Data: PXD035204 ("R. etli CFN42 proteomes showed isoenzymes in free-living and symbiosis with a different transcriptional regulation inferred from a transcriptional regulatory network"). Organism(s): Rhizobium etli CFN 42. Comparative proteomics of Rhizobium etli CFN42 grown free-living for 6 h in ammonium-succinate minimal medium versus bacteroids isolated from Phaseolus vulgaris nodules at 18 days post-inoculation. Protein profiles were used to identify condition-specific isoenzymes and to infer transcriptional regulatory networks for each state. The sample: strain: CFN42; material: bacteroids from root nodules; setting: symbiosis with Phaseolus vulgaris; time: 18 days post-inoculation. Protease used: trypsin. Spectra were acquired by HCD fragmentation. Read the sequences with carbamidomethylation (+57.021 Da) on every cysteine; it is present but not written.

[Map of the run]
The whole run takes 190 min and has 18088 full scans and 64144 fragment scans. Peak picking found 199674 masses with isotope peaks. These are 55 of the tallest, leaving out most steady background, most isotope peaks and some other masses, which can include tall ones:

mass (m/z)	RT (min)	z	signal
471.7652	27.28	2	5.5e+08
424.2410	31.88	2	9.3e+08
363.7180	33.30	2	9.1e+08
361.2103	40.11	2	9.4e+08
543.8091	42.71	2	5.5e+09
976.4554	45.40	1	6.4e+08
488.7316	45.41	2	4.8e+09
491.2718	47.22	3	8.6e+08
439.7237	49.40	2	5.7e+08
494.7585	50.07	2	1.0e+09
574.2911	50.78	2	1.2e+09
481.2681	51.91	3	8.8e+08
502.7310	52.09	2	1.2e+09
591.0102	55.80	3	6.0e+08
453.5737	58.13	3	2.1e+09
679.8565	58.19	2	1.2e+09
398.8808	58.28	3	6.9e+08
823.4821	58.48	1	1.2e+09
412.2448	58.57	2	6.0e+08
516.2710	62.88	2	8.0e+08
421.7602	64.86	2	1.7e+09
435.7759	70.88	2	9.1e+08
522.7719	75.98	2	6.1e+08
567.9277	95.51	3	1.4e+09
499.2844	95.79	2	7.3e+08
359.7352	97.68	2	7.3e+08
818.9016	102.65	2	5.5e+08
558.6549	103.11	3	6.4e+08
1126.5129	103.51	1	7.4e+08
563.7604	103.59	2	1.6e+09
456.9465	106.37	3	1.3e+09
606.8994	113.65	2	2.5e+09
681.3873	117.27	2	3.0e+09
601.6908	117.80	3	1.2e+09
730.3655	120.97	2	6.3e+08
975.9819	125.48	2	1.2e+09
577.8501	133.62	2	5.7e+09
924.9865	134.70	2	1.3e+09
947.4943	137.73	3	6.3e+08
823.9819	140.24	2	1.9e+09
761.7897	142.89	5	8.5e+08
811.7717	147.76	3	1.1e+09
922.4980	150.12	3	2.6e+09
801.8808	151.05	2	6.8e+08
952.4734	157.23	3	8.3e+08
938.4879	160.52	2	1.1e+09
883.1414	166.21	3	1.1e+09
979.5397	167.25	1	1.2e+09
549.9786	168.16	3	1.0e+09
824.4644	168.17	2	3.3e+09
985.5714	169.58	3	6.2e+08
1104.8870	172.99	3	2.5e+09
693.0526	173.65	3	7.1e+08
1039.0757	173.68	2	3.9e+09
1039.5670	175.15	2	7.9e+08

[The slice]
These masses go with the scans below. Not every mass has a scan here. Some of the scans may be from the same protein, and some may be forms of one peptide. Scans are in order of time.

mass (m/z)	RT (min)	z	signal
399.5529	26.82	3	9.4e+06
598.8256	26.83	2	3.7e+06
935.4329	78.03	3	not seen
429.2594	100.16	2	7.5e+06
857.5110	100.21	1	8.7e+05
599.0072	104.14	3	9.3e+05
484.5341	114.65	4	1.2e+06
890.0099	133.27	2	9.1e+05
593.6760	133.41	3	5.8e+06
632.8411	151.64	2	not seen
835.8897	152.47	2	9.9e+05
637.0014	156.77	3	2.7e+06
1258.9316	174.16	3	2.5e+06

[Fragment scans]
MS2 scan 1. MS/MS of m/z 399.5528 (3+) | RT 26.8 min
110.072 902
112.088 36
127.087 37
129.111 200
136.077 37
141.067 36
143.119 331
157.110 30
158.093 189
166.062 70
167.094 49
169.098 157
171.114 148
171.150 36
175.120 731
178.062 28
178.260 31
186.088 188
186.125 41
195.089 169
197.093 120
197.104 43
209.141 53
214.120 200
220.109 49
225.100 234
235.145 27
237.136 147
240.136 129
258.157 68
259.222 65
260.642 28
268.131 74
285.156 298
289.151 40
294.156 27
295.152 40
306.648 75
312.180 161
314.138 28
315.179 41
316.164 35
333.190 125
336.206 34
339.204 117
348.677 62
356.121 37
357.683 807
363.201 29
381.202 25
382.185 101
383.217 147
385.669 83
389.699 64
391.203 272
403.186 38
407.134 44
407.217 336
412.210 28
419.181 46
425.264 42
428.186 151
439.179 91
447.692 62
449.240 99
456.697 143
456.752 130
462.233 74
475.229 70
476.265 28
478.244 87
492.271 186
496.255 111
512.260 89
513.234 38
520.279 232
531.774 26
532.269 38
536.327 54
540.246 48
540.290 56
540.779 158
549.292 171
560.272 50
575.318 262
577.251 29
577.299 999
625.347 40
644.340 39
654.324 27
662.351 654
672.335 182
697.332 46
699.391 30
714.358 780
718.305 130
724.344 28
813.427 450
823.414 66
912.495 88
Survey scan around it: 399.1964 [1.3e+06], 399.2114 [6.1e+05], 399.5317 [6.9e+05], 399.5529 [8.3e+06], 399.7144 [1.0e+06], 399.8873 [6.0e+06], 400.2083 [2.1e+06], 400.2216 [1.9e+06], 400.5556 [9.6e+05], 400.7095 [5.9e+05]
Matches:
1. VNAVVHGHAHR (confidence 99%)
Peaks accounted for: immonium H = 110.07 | immonium R-17 = 112.09 | internal AV-28 = 143.12 | y1-18 = 157.11 | y1-17 = 158.09 | internal HG-28 = 167.09 | internal AV = 171.11 | y1 = 175.12 | internal NA = 186.09 | a2 = 186.13 | internal HG = 195.09 | b2-17 = 197.09 | internal VH-28 = 209.14 | b2 = 214.12 | internal VH = 237.14 | y4^2 = 260.64 | b3-17 = 268.13 | b3 = 285.16 | y5^2 = 289.15 | internal VHG = 294.16 | y2-17 = 295.15 | y2 = 312.18 | internal VVH = 336.21 | y6^2 = 357.68 | y3 = 383.22 | internal HGHA = 403.19 | y7^2 = 407.22 | y8^2 = 456.75 | y9^2 = 492.27 | y4 = 520.28 | y10-17^2 = 540.78 | y10^2 = 549.29 | y5-17 = 560.27 | y5 = 577.30 | y6-17 = 697.33 | y6 = 714.36 | y7 = 813.43 | y8 = 912.50

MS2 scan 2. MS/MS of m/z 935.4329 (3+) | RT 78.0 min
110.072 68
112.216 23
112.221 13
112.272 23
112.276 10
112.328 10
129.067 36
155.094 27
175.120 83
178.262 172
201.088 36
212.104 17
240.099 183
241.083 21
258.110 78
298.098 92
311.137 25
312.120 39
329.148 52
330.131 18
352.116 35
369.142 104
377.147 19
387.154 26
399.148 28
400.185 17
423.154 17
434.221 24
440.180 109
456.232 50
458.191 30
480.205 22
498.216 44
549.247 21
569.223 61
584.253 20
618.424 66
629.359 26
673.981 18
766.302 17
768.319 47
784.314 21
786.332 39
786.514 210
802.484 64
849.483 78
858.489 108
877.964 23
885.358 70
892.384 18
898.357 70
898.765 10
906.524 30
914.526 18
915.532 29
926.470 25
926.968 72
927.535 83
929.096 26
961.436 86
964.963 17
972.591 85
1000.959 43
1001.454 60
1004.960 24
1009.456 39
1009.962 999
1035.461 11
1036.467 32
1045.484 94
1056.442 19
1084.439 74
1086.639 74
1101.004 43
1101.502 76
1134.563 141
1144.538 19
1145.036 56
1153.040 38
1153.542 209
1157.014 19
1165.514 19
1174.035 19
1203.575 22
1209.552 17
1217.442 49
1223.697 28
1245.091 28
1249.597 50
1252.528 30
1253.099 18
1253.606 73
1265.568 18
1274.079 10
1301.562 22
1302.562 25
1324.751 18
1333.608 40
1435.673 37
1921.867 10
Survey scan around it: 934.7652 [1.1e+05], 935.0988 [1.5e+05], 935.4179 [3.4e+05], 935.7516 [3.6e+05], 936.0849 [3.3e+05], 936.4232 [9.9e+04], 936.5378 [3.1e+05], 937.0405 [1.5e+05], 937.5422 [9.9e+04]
Matches:
1. HCTVPTVAVLGNHDHESGQVDDVCR via the M+2 peak (confidence 85%)
Peaks accounted for: immonium H = 110.07 | y1 = 175.12 | b2 = 298.10 | b3 = 399.15 | y3 = 434.22 | b4-18 = 480.21 | b4 = 498.22 | y4 = 549.25 | y13-18^2 = 768.32 | prec-17^3 = 929.10 | y9 = 1035.46 | y9 isotope = 1036.47 | y19-17^2 = 1045.48 | y21-17^2 = 1144.54 | y21-17^2 isotope = 1145.04 | y21^2 = 1153.04 | y21^2 isotope = 1153.54 | y23^2 = 1253.10 | y23^2 isotope = 1253.61 | y11 = 1301.56 | y11 isotope = 1302.56

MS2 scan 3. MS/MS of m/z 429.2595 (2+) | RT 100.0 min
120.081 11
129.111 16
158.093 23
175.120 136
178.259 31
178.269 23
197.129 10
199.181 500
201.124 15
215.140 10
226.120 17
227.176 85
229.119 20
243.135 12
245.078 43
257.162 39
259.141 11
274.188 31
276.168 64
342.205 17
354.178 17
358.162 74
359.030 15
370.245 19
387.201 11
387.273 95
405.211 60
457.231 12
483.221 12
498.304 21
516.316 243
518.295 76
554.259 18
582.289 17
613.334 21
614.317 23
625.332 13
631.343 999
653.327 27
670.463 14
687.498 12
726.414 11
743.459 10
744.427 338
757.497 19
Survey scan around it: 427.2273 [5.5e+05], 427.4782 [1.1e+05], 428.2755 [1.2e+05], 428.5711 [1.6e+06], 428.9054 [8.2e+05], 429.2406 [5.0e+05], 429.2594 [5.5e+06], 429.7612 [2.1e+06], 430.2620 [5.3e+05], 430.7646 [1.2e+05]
Matches:
1. LLDELVR (confidence 99%)
Peaks accounted for: y1-17 = 158.09 | y1 = 175.12 | a2 = 199.18 | internal LD-28 = 201.12 | internal EL-28 = 215.14 | b2 = 227.18 | internal LD = 229.12 | internal EL = 243.14 | internal DE = 245.08 | y2-17 = 257.16 | y2 = 274.19 | b3 = 342.21 | internal LDE = 358.16 | y3-17 = 370.25 | y3 = 387.27 | internal DELV = 457.23 | y4-18 = 498.30 | y4 = 516.32 | y5-18 = 613.33 | y5-17 = 614.32 | y5 = 631.34 | y6-18 = 726.41 | y6 = 744.43

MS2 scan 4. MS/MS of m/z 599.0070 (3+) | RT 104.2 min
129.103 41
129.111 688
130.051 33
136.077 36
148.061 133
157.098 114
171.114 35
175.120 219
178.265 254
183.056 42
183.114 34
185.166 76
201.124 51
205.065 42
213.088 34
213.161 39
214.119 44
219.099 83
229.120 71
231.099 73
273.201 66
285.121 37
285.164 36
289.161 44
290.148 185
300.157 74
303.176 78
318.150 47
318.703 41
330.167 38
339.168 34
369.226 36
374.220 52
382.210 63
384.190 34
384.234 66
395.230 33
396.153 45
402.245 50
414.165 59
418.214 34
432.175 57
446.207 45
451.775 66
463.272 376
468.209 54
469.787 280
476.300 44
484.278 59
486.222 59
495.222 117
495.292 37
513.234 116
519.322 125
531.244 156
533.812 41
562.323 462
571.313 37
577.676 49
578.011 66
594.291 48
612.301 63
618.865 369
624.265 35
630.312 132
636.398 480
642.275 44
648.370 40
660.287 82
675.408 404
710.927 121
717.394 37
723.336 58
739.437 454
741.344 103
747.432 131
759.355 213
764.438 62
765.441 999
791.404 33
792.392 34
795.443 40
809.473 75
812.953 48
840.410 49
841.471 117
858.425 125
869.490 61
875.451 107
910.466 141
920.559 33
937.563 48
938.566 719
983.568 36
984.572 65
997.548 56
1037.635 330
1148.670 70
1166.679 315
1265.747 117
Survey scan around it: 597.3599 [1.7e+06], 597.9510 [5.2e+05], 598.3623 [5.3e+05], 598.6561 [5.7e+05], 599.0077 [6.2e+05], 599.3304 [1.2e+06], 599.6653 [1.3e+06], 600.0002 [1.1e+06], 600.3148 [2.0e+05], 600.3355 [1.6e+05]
Matches:
1. LGM(+15.99)GALLGVAQGSVRPPR (confidence 99%)
Peaks accounted for: b2 = 171.11 | y1 = 175.12 | b3 = 318.15 | y3 = 369.23 | b5-64 = 382.21 | a5 = 418.21 | b5 = 446.21 | y9^2 = 484.28 | b6-64 = 495.29 | y10^2 = 533.81 | y11^2 = 562.32 | prec-64^3 = 577.68 | prec-64^3 isotope = 578.01 | y12^2 = 618.87 | y13^2 = 675.41 | y14^2 = 710.93 | y15^2 = 739.44 | y16^2 = 812.95 | y17^2 = 841.47

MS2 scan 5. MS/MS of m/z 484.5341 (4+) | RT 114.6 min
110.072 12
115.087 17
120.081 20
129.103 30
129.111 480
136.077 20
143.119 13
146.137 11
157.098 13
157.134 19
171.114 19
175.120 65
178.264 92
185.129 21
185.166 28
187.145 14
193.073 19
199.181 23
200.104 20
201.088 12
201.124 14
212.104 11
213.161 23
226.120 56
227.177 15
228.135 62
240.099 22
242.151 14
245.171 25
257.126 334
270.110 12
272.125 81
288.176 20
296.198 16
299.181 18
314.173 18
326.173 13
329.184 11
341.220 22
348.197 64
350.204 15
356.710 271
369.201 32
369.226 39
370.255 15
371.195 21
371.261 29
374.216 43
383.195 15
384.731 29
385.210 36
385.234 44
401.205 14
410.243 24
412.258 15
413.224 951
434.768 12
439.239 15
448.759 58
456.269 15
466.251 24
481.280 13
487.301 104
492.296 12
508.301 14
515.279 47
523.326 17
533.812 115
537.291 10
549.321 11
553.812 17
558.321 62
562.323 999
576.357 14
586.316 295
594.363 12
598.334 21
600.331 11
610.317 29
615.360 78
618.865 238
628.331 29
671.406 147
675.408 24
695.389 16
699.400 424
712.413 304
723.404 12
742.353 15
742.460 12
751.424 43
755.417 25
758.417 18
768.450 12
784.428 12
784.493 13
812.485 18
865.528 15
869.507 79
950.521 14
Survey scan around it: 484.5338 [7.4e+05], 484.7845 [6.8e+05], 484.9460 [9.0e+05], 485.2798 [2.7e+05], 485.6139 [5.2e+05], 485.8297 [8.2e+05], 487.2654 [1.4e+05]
Compared with scan 4, this peptide measures about 140.11 Da heavier. Shared peaks include that scan's y1, y3, y10^2, y11^2, y12^2 and y13^2. Moved by the same mass: that scan's b5 to 586.32 (b6 here).
Matches:
1. RLGMGALLGVAQGSVRPPR (confidence 99%)
Peaks accounted for: internal GV-28 = 129.10 | internal LG-28 = 143.12 | internal GV = 157.10 | internal AL-28 = 157.13 | internal LG = 171.11 | y1 = 175.12 | internal AL = 185.13 | internal LL-28 = 199.18 | internal AQ = 200.10 | internal LL = 227.18 | internal GAL = 242.15 | internal AQG = 257.13 | b7^2 = 350.20 | y3 = 369.23 | y7^2 = 384.73 | y8^2 = 448.76 | y4-17 = 508.30 | b5 = 515.28 | y10^2 = 533.81 | y11-17^2 = 553.81 | a6 = 558.32 | y11^2 = 562.32 | b6 = 586.32 | y12^2 = 618.87 | a7 = 671.41 | y13^2 = 675.41 | b7 = 699.40 | y7-17 = 751.42 | y7 = 768.45 | a8 = 784.49 | b8 = 812.49 | b9 = 869.51 | y9-17 = 950.52
Probably co-isolated: VQLAESLPQIQAR (3+, m/z 484.95): b2 = 228.14 | b3 = 341.22 | y3 = 374.22 | b4 = 412.26 | y4 = 487.30 | y5 = 615.36 | b6 = 628.33 | y6 = 712.41

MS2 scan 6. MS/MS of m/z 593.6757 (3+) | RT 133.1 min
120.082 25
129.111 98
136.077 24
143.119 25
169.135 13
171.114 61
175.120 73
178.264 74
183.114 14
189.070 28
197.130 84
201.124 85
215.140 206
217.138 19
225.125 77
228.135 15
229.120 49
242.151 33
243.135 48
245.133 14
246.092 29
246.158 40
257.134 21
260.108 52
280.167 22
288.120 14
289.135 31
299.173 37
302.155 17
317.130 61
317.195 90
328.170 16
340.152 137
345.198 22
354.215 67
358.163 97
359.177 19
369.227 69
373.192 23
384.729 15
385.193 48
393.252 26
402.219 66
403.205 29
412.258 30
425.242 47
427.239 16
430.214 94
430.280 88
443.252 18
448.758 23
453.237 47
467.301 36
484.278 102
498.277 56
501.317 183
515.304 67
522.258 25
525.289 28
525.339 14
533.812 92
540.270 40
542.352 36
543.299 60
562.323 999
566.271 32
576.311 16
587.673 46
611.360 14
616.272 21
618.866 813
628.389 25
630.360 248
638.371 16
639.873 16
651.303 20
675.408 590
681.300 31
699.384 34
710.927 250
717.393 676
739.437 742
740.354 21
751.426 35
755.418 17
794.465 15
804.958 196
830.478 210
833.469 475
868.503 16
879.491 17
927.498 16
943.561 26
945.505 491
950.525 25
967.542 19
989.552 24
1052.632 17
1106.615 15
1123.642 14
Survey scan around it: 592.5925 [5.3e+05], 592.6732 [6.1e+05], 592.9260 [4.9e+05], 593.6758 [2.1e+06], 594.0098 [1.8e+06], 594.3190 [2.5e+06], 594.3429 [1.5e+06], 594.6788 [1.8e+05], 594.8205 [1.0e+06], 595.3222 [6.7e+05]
Compared with scan 4, the neutral mass is about 15.99 Da lighter. Recurring here: scan 4's y3, y9^2, y10^2, y11^2, y12^2, y13^2, y14^2 and y15^2. Moved by the same mass, divided by the ion's charge: scan 4's b3 to 302.16, b5 to 430.21, y16^2 to 804.96, y17^2 to 833.47.
Matches:
1. LGMGALLGVAQGSVRPPR (confidence 99%)
Peaks accounted for: a2 = 143.12 | b2 = 171.11 | y1 = 175.12 | internal GM = 189.07 | internal GVA = 228.14 | internal GAL = 242.15 | internal GMG = 246.09 | internal MGA = 260.11 | internal VAQ = 299.17 | b3 = 302.16 | internal GMGA = 317.13 | b4 = 359.18 | y3 = 369.23 | internal MGAL = 373.19 | y7^2 = 384.73 | a5 = 402.22 | b5 = 430.21 | y8^2 = 448.76 | y9^2 = 484.28 | a6 = 515.30 | b6-18 = 525.29 | y10^2 = 533.81 | b6 = 543.30 | y11^2 = 562.32 | prec-18^3 = 587.67 | y12^2 = 618.87 | b7-18 = 638.37 | y13^2 = 675.41 | y14^2 = 710.93 | y15^2 = 739.44 | y7-17 = 751.43 | b9-18 = 794.47 | y16^2 = 804.96 | y17^2 = 833.47 | y8-17 = 879.49 | y9-17 = 950.53 | y9 = 967.54 | y11-17 = 1106.62 | y11 = 1123.64
Probably co-isolated: ELDLSEALAAR (2+, m/z 594.32): b2 = 243.14 | y2 = 246.16 | y3 = 317.20 | b3 = 358.16 | y4 = 430.28 | y5 = 501.32 | y6 = 630.36 | y7 = 717.39 | y8 = 830.48 | y9 = 945.51

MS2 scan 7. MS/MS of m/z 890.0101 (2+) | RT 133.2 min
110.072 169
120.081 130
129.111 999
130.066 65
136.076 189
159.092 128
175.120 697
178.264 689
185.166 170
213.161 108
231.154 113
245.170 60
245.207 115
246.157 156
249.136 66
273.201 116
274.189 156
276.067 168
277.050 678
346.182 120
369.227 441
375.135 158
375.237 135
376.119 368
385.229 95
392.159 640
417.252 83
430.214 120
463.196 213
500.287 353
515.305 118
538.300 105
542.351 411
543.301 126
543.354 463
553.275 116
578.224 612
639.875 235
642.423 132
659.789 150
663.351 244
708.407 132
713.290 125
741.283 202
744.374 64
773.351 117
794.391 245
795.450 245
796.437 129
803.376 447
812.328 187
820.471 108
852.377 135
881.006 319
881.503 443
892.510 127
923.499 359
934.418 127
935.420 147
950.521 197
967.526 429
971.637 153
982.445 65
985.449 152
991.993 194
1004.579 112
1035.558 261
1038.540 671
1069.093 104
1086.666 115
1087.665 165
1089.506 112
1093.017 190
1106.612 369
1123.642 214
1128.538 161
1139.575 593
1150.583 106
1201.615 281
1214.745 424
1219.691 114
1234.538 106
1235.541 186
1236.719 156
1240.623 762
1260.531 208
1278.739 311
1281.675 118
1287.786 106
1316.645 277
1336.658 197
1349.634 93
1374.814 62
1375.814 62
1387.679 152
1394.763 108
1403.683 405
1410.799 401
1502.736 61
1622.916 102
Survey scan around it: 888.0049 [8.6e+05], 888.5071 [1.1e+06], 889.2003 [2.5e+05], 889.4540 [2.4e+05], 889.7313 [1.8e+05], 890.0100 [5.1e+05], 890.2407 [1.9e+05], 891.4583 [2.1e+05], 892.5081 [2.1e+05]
Same neutral mass as scan 6, at another charge and at about the same time. Shared peaks include scan 6's b5, b6, y1, y3 and y11.
Matches:
1. LGMGALLGVAQGSVRPPR (confidence 90%)
Peaks accounted for: y1 = 175.12 | y3 = 369.23 | b5 = 430.21 | a6 = 515.31 | b6 = 543.30 | y16-17^2 = 796.44 | prec-18^2 = 881.01 | prec-17^2 = 881.50 | y9-17 = 950.52 | y11-17 = 1106.61 | y11 = 1123.64 | y12-17 = 1219.69 | y12 = 1236.72 | b15 = 1410.80

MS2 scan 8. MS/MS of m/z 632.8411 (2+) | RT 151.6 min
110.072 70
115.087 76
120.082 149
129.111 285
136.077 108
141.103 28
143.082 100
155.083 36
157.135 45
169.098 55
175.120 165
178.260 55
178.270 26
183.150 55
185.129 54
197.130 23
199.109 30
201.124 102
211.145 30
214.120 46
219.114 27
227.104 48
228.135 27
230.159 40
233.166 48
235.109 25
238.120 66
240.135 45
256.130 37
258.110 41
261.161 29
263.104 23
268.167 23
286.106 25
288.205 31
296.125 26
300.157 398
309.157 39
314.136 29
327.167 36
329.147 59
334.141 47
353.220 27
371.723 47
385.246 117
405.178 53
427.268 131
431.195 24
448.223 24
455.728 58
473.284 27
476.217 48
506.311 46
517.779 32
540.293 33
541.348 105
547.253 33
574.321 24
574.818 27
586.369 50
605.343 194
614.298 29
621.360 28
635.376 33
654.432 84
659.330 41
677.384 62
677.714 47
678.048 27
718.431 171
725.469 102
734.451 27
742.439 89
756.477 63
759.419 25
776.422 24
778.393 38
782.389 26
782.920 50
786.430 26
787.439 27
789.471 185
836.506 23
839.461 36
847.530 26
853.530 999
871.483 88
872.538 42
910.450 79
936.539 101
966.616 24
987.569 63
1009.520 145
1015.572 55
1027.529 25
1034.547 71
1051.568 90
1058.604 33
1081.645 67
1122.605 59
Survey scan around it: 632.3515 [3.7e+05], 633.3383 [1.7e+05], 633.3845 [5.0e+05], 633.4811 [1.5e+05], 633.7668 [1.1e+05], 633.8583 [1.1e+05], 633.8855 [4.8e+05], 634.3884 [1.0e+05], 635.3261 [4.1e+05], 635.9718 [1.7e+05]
Matches:
1. AAADFALGM(+15.99)LLR (confidence 99%)
Peaks accounted for: a2 = 115.09 | immonium F = 120.08 | b2 = 143.08 | y1 = 175.12 | b3 = 214.12 | internal AAD = 258.11 | y2 = 288.21 | b4 = 329.15 | internal ADF = 334.14 | internal AADF = 405.18 | a5 = 448.22 | b5 = 476.22 | y9-17^2 = 517.78 | y5-64 = 541.35 | b6 = 547.25 | y5 = 605.34 | y6-64 = 654.43 | y6 = 718.43 | y7-64 = 725.47 | y7 = 789.47 | y8-64 = 872.54 | y8 = 936.54 | y9-64 = 987.57 | y9-17 = 1034.55 | y9 = 1051.57 | y10-64 = 1058.60 | y10 = 1122.61

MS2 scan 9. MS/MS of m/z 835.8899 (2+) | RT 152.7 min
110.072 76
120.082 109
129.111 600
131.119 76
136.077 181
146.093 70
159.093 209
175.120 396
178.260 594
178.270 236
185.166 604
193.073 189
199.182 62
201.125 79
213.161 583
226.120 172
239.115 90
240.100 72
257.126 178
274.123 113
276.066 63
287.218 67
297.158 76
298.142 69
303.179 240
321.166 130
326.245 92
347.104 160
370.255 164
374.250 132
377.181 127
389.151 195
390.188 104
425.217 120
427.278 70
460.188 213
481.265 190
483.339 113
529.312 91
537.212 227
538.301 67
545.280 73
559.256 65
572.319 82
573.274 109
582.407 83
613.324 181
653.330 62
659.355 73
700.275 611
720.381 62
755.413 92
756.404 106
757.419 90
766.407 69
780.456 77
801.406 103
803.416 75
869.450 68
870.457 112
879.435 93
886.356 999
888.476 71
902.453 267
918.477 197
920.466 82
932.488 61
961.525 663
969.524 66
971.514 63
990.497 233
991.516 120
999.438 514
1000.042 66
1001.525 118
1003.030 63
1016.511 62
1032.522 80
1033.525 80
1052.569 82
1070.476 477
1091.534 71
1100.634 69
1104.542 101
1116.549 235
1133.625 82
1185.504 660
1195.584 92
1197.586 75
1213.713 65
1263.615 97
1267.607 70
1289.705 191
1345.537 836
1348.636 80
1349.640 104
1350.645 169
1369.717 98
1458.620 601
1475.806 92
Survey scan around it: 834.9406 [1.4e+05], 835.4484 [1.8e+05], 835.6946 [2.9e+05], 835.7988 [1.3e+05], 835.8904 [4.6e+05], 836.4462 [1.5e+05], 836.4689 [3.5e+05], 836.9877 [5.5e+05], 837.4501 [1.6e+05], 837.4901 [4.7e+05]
Matches:
1. LVLCDALWYCSDR (confidence 99%)
Peaks accounted for: immonium Y = 136.08 | immonium W = 159.09 | y1 = 175.12 | a2 = 185.17 | b2 = 213.16 | internal LC = 274.12 | internal CD = 276.07 | b3 = 326.25 | internal CDA = 347.10 | y3 = 377.18 | internal LCD = 389.15 | internal LCDA = 460.19 | y4 = 537.21 | y5 = 700.28 | y6 = 886.36 | b8 = 971.51 | y7 = 999.44 | y8 = 1070.48 | y9 = 1185.50 | y10 = 1345.54 | y11 = 1458.62

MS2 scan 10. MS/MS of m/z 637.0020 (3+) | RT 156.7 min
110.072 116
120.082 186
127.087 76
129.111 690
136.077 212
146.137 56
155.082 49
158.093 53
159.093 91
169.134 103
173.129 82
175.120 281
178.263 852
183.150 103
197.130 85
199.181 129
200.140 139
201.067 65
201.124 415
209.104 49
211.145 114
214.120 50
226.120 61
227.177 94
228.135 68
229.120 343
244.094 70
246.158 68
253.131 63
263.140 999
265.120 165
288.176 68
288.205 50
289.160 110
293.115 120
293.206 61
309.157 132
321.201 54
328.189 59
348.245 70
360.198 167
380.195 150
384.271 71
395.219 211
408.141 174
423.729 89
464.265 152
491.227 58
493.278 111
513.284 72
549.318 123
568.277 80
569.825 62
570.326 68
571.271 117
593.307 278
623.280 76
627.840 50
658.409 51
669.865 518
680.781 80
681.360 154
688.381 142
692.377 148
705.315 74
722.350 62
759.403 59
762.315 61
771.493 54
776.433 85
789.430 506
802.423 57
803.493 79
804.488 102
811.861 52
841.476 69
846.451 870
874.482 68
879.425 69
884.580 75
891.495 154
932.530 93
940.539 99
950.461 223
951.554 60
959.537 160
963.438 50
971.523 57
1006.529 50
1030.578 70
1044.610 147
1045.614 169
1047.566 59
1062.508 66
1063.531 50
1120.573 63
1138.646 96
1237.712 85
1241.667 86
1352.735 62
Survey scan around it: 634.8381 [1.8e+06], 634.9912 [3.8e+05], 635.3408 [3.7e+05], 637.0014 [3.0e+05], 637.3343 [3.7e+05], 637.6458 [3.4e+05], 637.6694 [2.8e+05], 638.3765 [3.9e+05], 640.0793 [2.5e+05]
Matches:
1. DLVNEPPNALGPVEFAAR (confidence 99%)
Peaks accounted for: immonium F = 120.08 | y1-17 = 158.09 | y1 = 175.12 | a2 = 201.12 | b2 = 229.12 | y2 = 246.16 | internal PPN = 309.16 | b3 = 328.19 | internal PPNA = 380.20 | y7^2 = 395.22 | y8^2 = 423.73 | y4 = 464.27 | internal PPNAL = 493.28 | b5 = 571.27 | y5 = 593.31 | y13^2 = 669.87 | y6 = 692.38 | y7 = 789.43 | y8 = 846.45 | b8 = 879.43 | b9 = 950.46 | y9 = 959.54 | y10 = 1030.58 | b11 = 1120.57 | y12 = 1241.67

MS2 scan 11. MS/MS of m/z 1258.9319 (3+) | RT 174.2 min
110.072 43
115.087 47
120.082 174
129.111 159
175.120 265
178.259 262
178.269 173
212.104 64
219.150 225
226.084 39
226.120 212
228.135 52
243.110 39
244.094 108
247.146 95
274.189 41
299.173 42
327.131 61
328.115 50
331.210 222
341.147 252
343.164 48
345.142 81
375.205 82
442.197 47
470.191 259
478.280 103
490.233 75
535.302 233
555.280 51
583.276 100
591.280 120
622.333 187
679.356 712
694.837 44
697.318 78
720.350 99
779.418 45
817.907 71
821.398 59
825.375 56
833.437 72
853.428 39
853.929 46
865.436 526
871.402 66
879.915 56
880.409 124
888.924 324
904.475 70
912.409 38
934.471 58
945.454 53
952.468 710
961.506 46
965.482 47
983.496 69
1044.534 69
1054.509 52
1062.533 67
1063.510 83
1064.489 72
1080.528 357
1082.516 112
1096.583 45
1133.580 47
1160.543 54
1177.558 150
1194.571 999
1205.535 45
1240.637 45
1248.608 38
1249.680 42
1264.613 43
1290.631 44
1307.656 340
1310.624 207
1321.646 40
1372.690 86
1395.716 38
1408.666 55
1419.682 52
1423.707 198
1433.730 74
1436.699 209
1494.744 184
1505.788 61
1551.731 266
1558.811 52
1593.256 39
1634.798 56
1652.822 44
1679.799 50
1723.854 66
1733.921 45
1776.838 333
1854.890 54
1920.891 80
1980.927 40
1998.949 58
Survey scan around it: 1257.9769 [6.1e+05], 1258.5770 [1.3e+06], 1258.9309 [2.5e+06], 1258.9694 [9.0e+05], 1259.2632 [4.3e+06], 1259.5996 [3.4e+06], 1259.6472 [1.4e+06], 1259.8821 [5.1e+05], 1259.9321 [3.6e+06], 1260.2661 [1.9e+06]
Matches:
1. FVQDTPWAHLDIAGTAMGSPQDEINQSWGSGFGVR (confidence 99%)
Peaks accounted for: immonium H = 110.07 | immonium F = 120.08 | y1 = 175.12 | a2 = 219.15 | internal PQ = 226.12 | internal VQ = 228.14 | internal NQ = 243.11 | internal QD = 244.09 | b2 = 247.15 | y2 = 274.19 | internal QDT-18 = 327.13 | y3 = 331.21 | internal PQD = 341.15 | internal VQD = 343.16 | internal QDT = 345.14 | b3 = 375.21 | internal QDTP = 442.20 | internal PQDE = 470.19 | y4 = 478.28 | b4 = 490.23 | y5 = 535.30 | internal PQDEI = 583.28 | b5 = 591.28 | y6 = 622.33 | y7 = 679.36 | internal PQDEIN = 697.32 | internal PWAHLD = 720.35 | b15-18^2 = 817.91 | b16-18^2 = 853.43 | b16-18^2 isotope = 853.93 | y8 = 865.44 | y16-18^2 = 879.92 | y16-17^2 = 880.41 | y16^2 = 888.92 | b8 = 945.45 | y9 = 952.47 | y10-17 = 1063.51 | y10 = 1080.53 | b9 = 1082.52 | y11 = 1194.57 | y12-17 = 1290.63 | y12 = 1307.66 | b11 = 1310.62 | a12 = 1395.72 | y13-17 = 1419.68 | b12 = 1423.71 | y13 = 1436.70 | b13 = 1494.74 | y14 = 1551.73 | b15-18 = 1634.80 | b15 = 1652.82 | y15 = 1679.80 | b16 = 1723.85 | y16 = 1776.84 | b17 = 1854.89 | y18 = 1920.89 | b19-18 = 1980.93 | b19 = 1998.95

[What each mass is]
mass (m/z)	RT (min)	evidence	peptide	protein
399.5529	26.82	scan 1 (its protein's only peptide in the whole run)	VNAVVHGHAHR	Serine/threonine-specific protein phosphatase protein (Q2K1X7) (rests on one peptide)
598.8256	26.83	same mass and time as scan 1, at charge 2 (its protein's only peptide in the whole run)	VNAVVHGHAHR	Serine/threonine-specific protein phosphatase protein (Q2K1X7) (rests on one peptide)
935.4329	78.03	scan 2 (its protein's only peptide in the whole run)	HCTVPTVAVLGNHDHESGQVDDVCR via the M+2 peak	Serine/threonine-specific protein phosphatase protein (Q2K1X7) (rests on one peptide)
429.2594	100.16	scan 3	LLDELVR	pepA
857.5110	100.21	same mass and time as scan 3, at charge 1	LLDELVR	pepA
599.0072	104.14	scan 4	LGM(+15.99)GALLGVAQGSVRPPR	pepA
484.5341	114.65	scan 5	RLGMGALLGVAQGSVRPPR	pepA
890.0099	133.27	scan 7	LGMGALLGVAQGSVRPPR	pepA
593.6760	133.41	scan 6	LGMGALLGVAQGSVRPPR	pepA
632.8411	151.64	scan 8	AAADFALGM(+15.99)LLR	pepA
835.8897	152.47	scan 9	LVLCDALWYCSDR	pepA
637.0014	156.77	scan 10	DLVNEPPNALGPVEFAAR	pepA
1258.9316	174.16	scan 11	FVQDTPWAHLDIAGTAMGSPQDEINQSWGSGFGVR	pepA

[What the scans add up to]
- Scans 1 and 2: 2 peptides of Serine/threonine-specific protein phosphatase protein (RHE_PB00047, Q2K1X7). These scans cover residues 64-88 and 197-207 of its 240 residues.
- Scans 3, 4, 5, 6, 7, 8, 9, 10 and 11: 7 peptides of Probable cytosol aminopeptidase (pepA, Q2KA77). These scans cover residues 121-132, 185-202, 223-241, 349-361 and 450-491 of its 497 residues.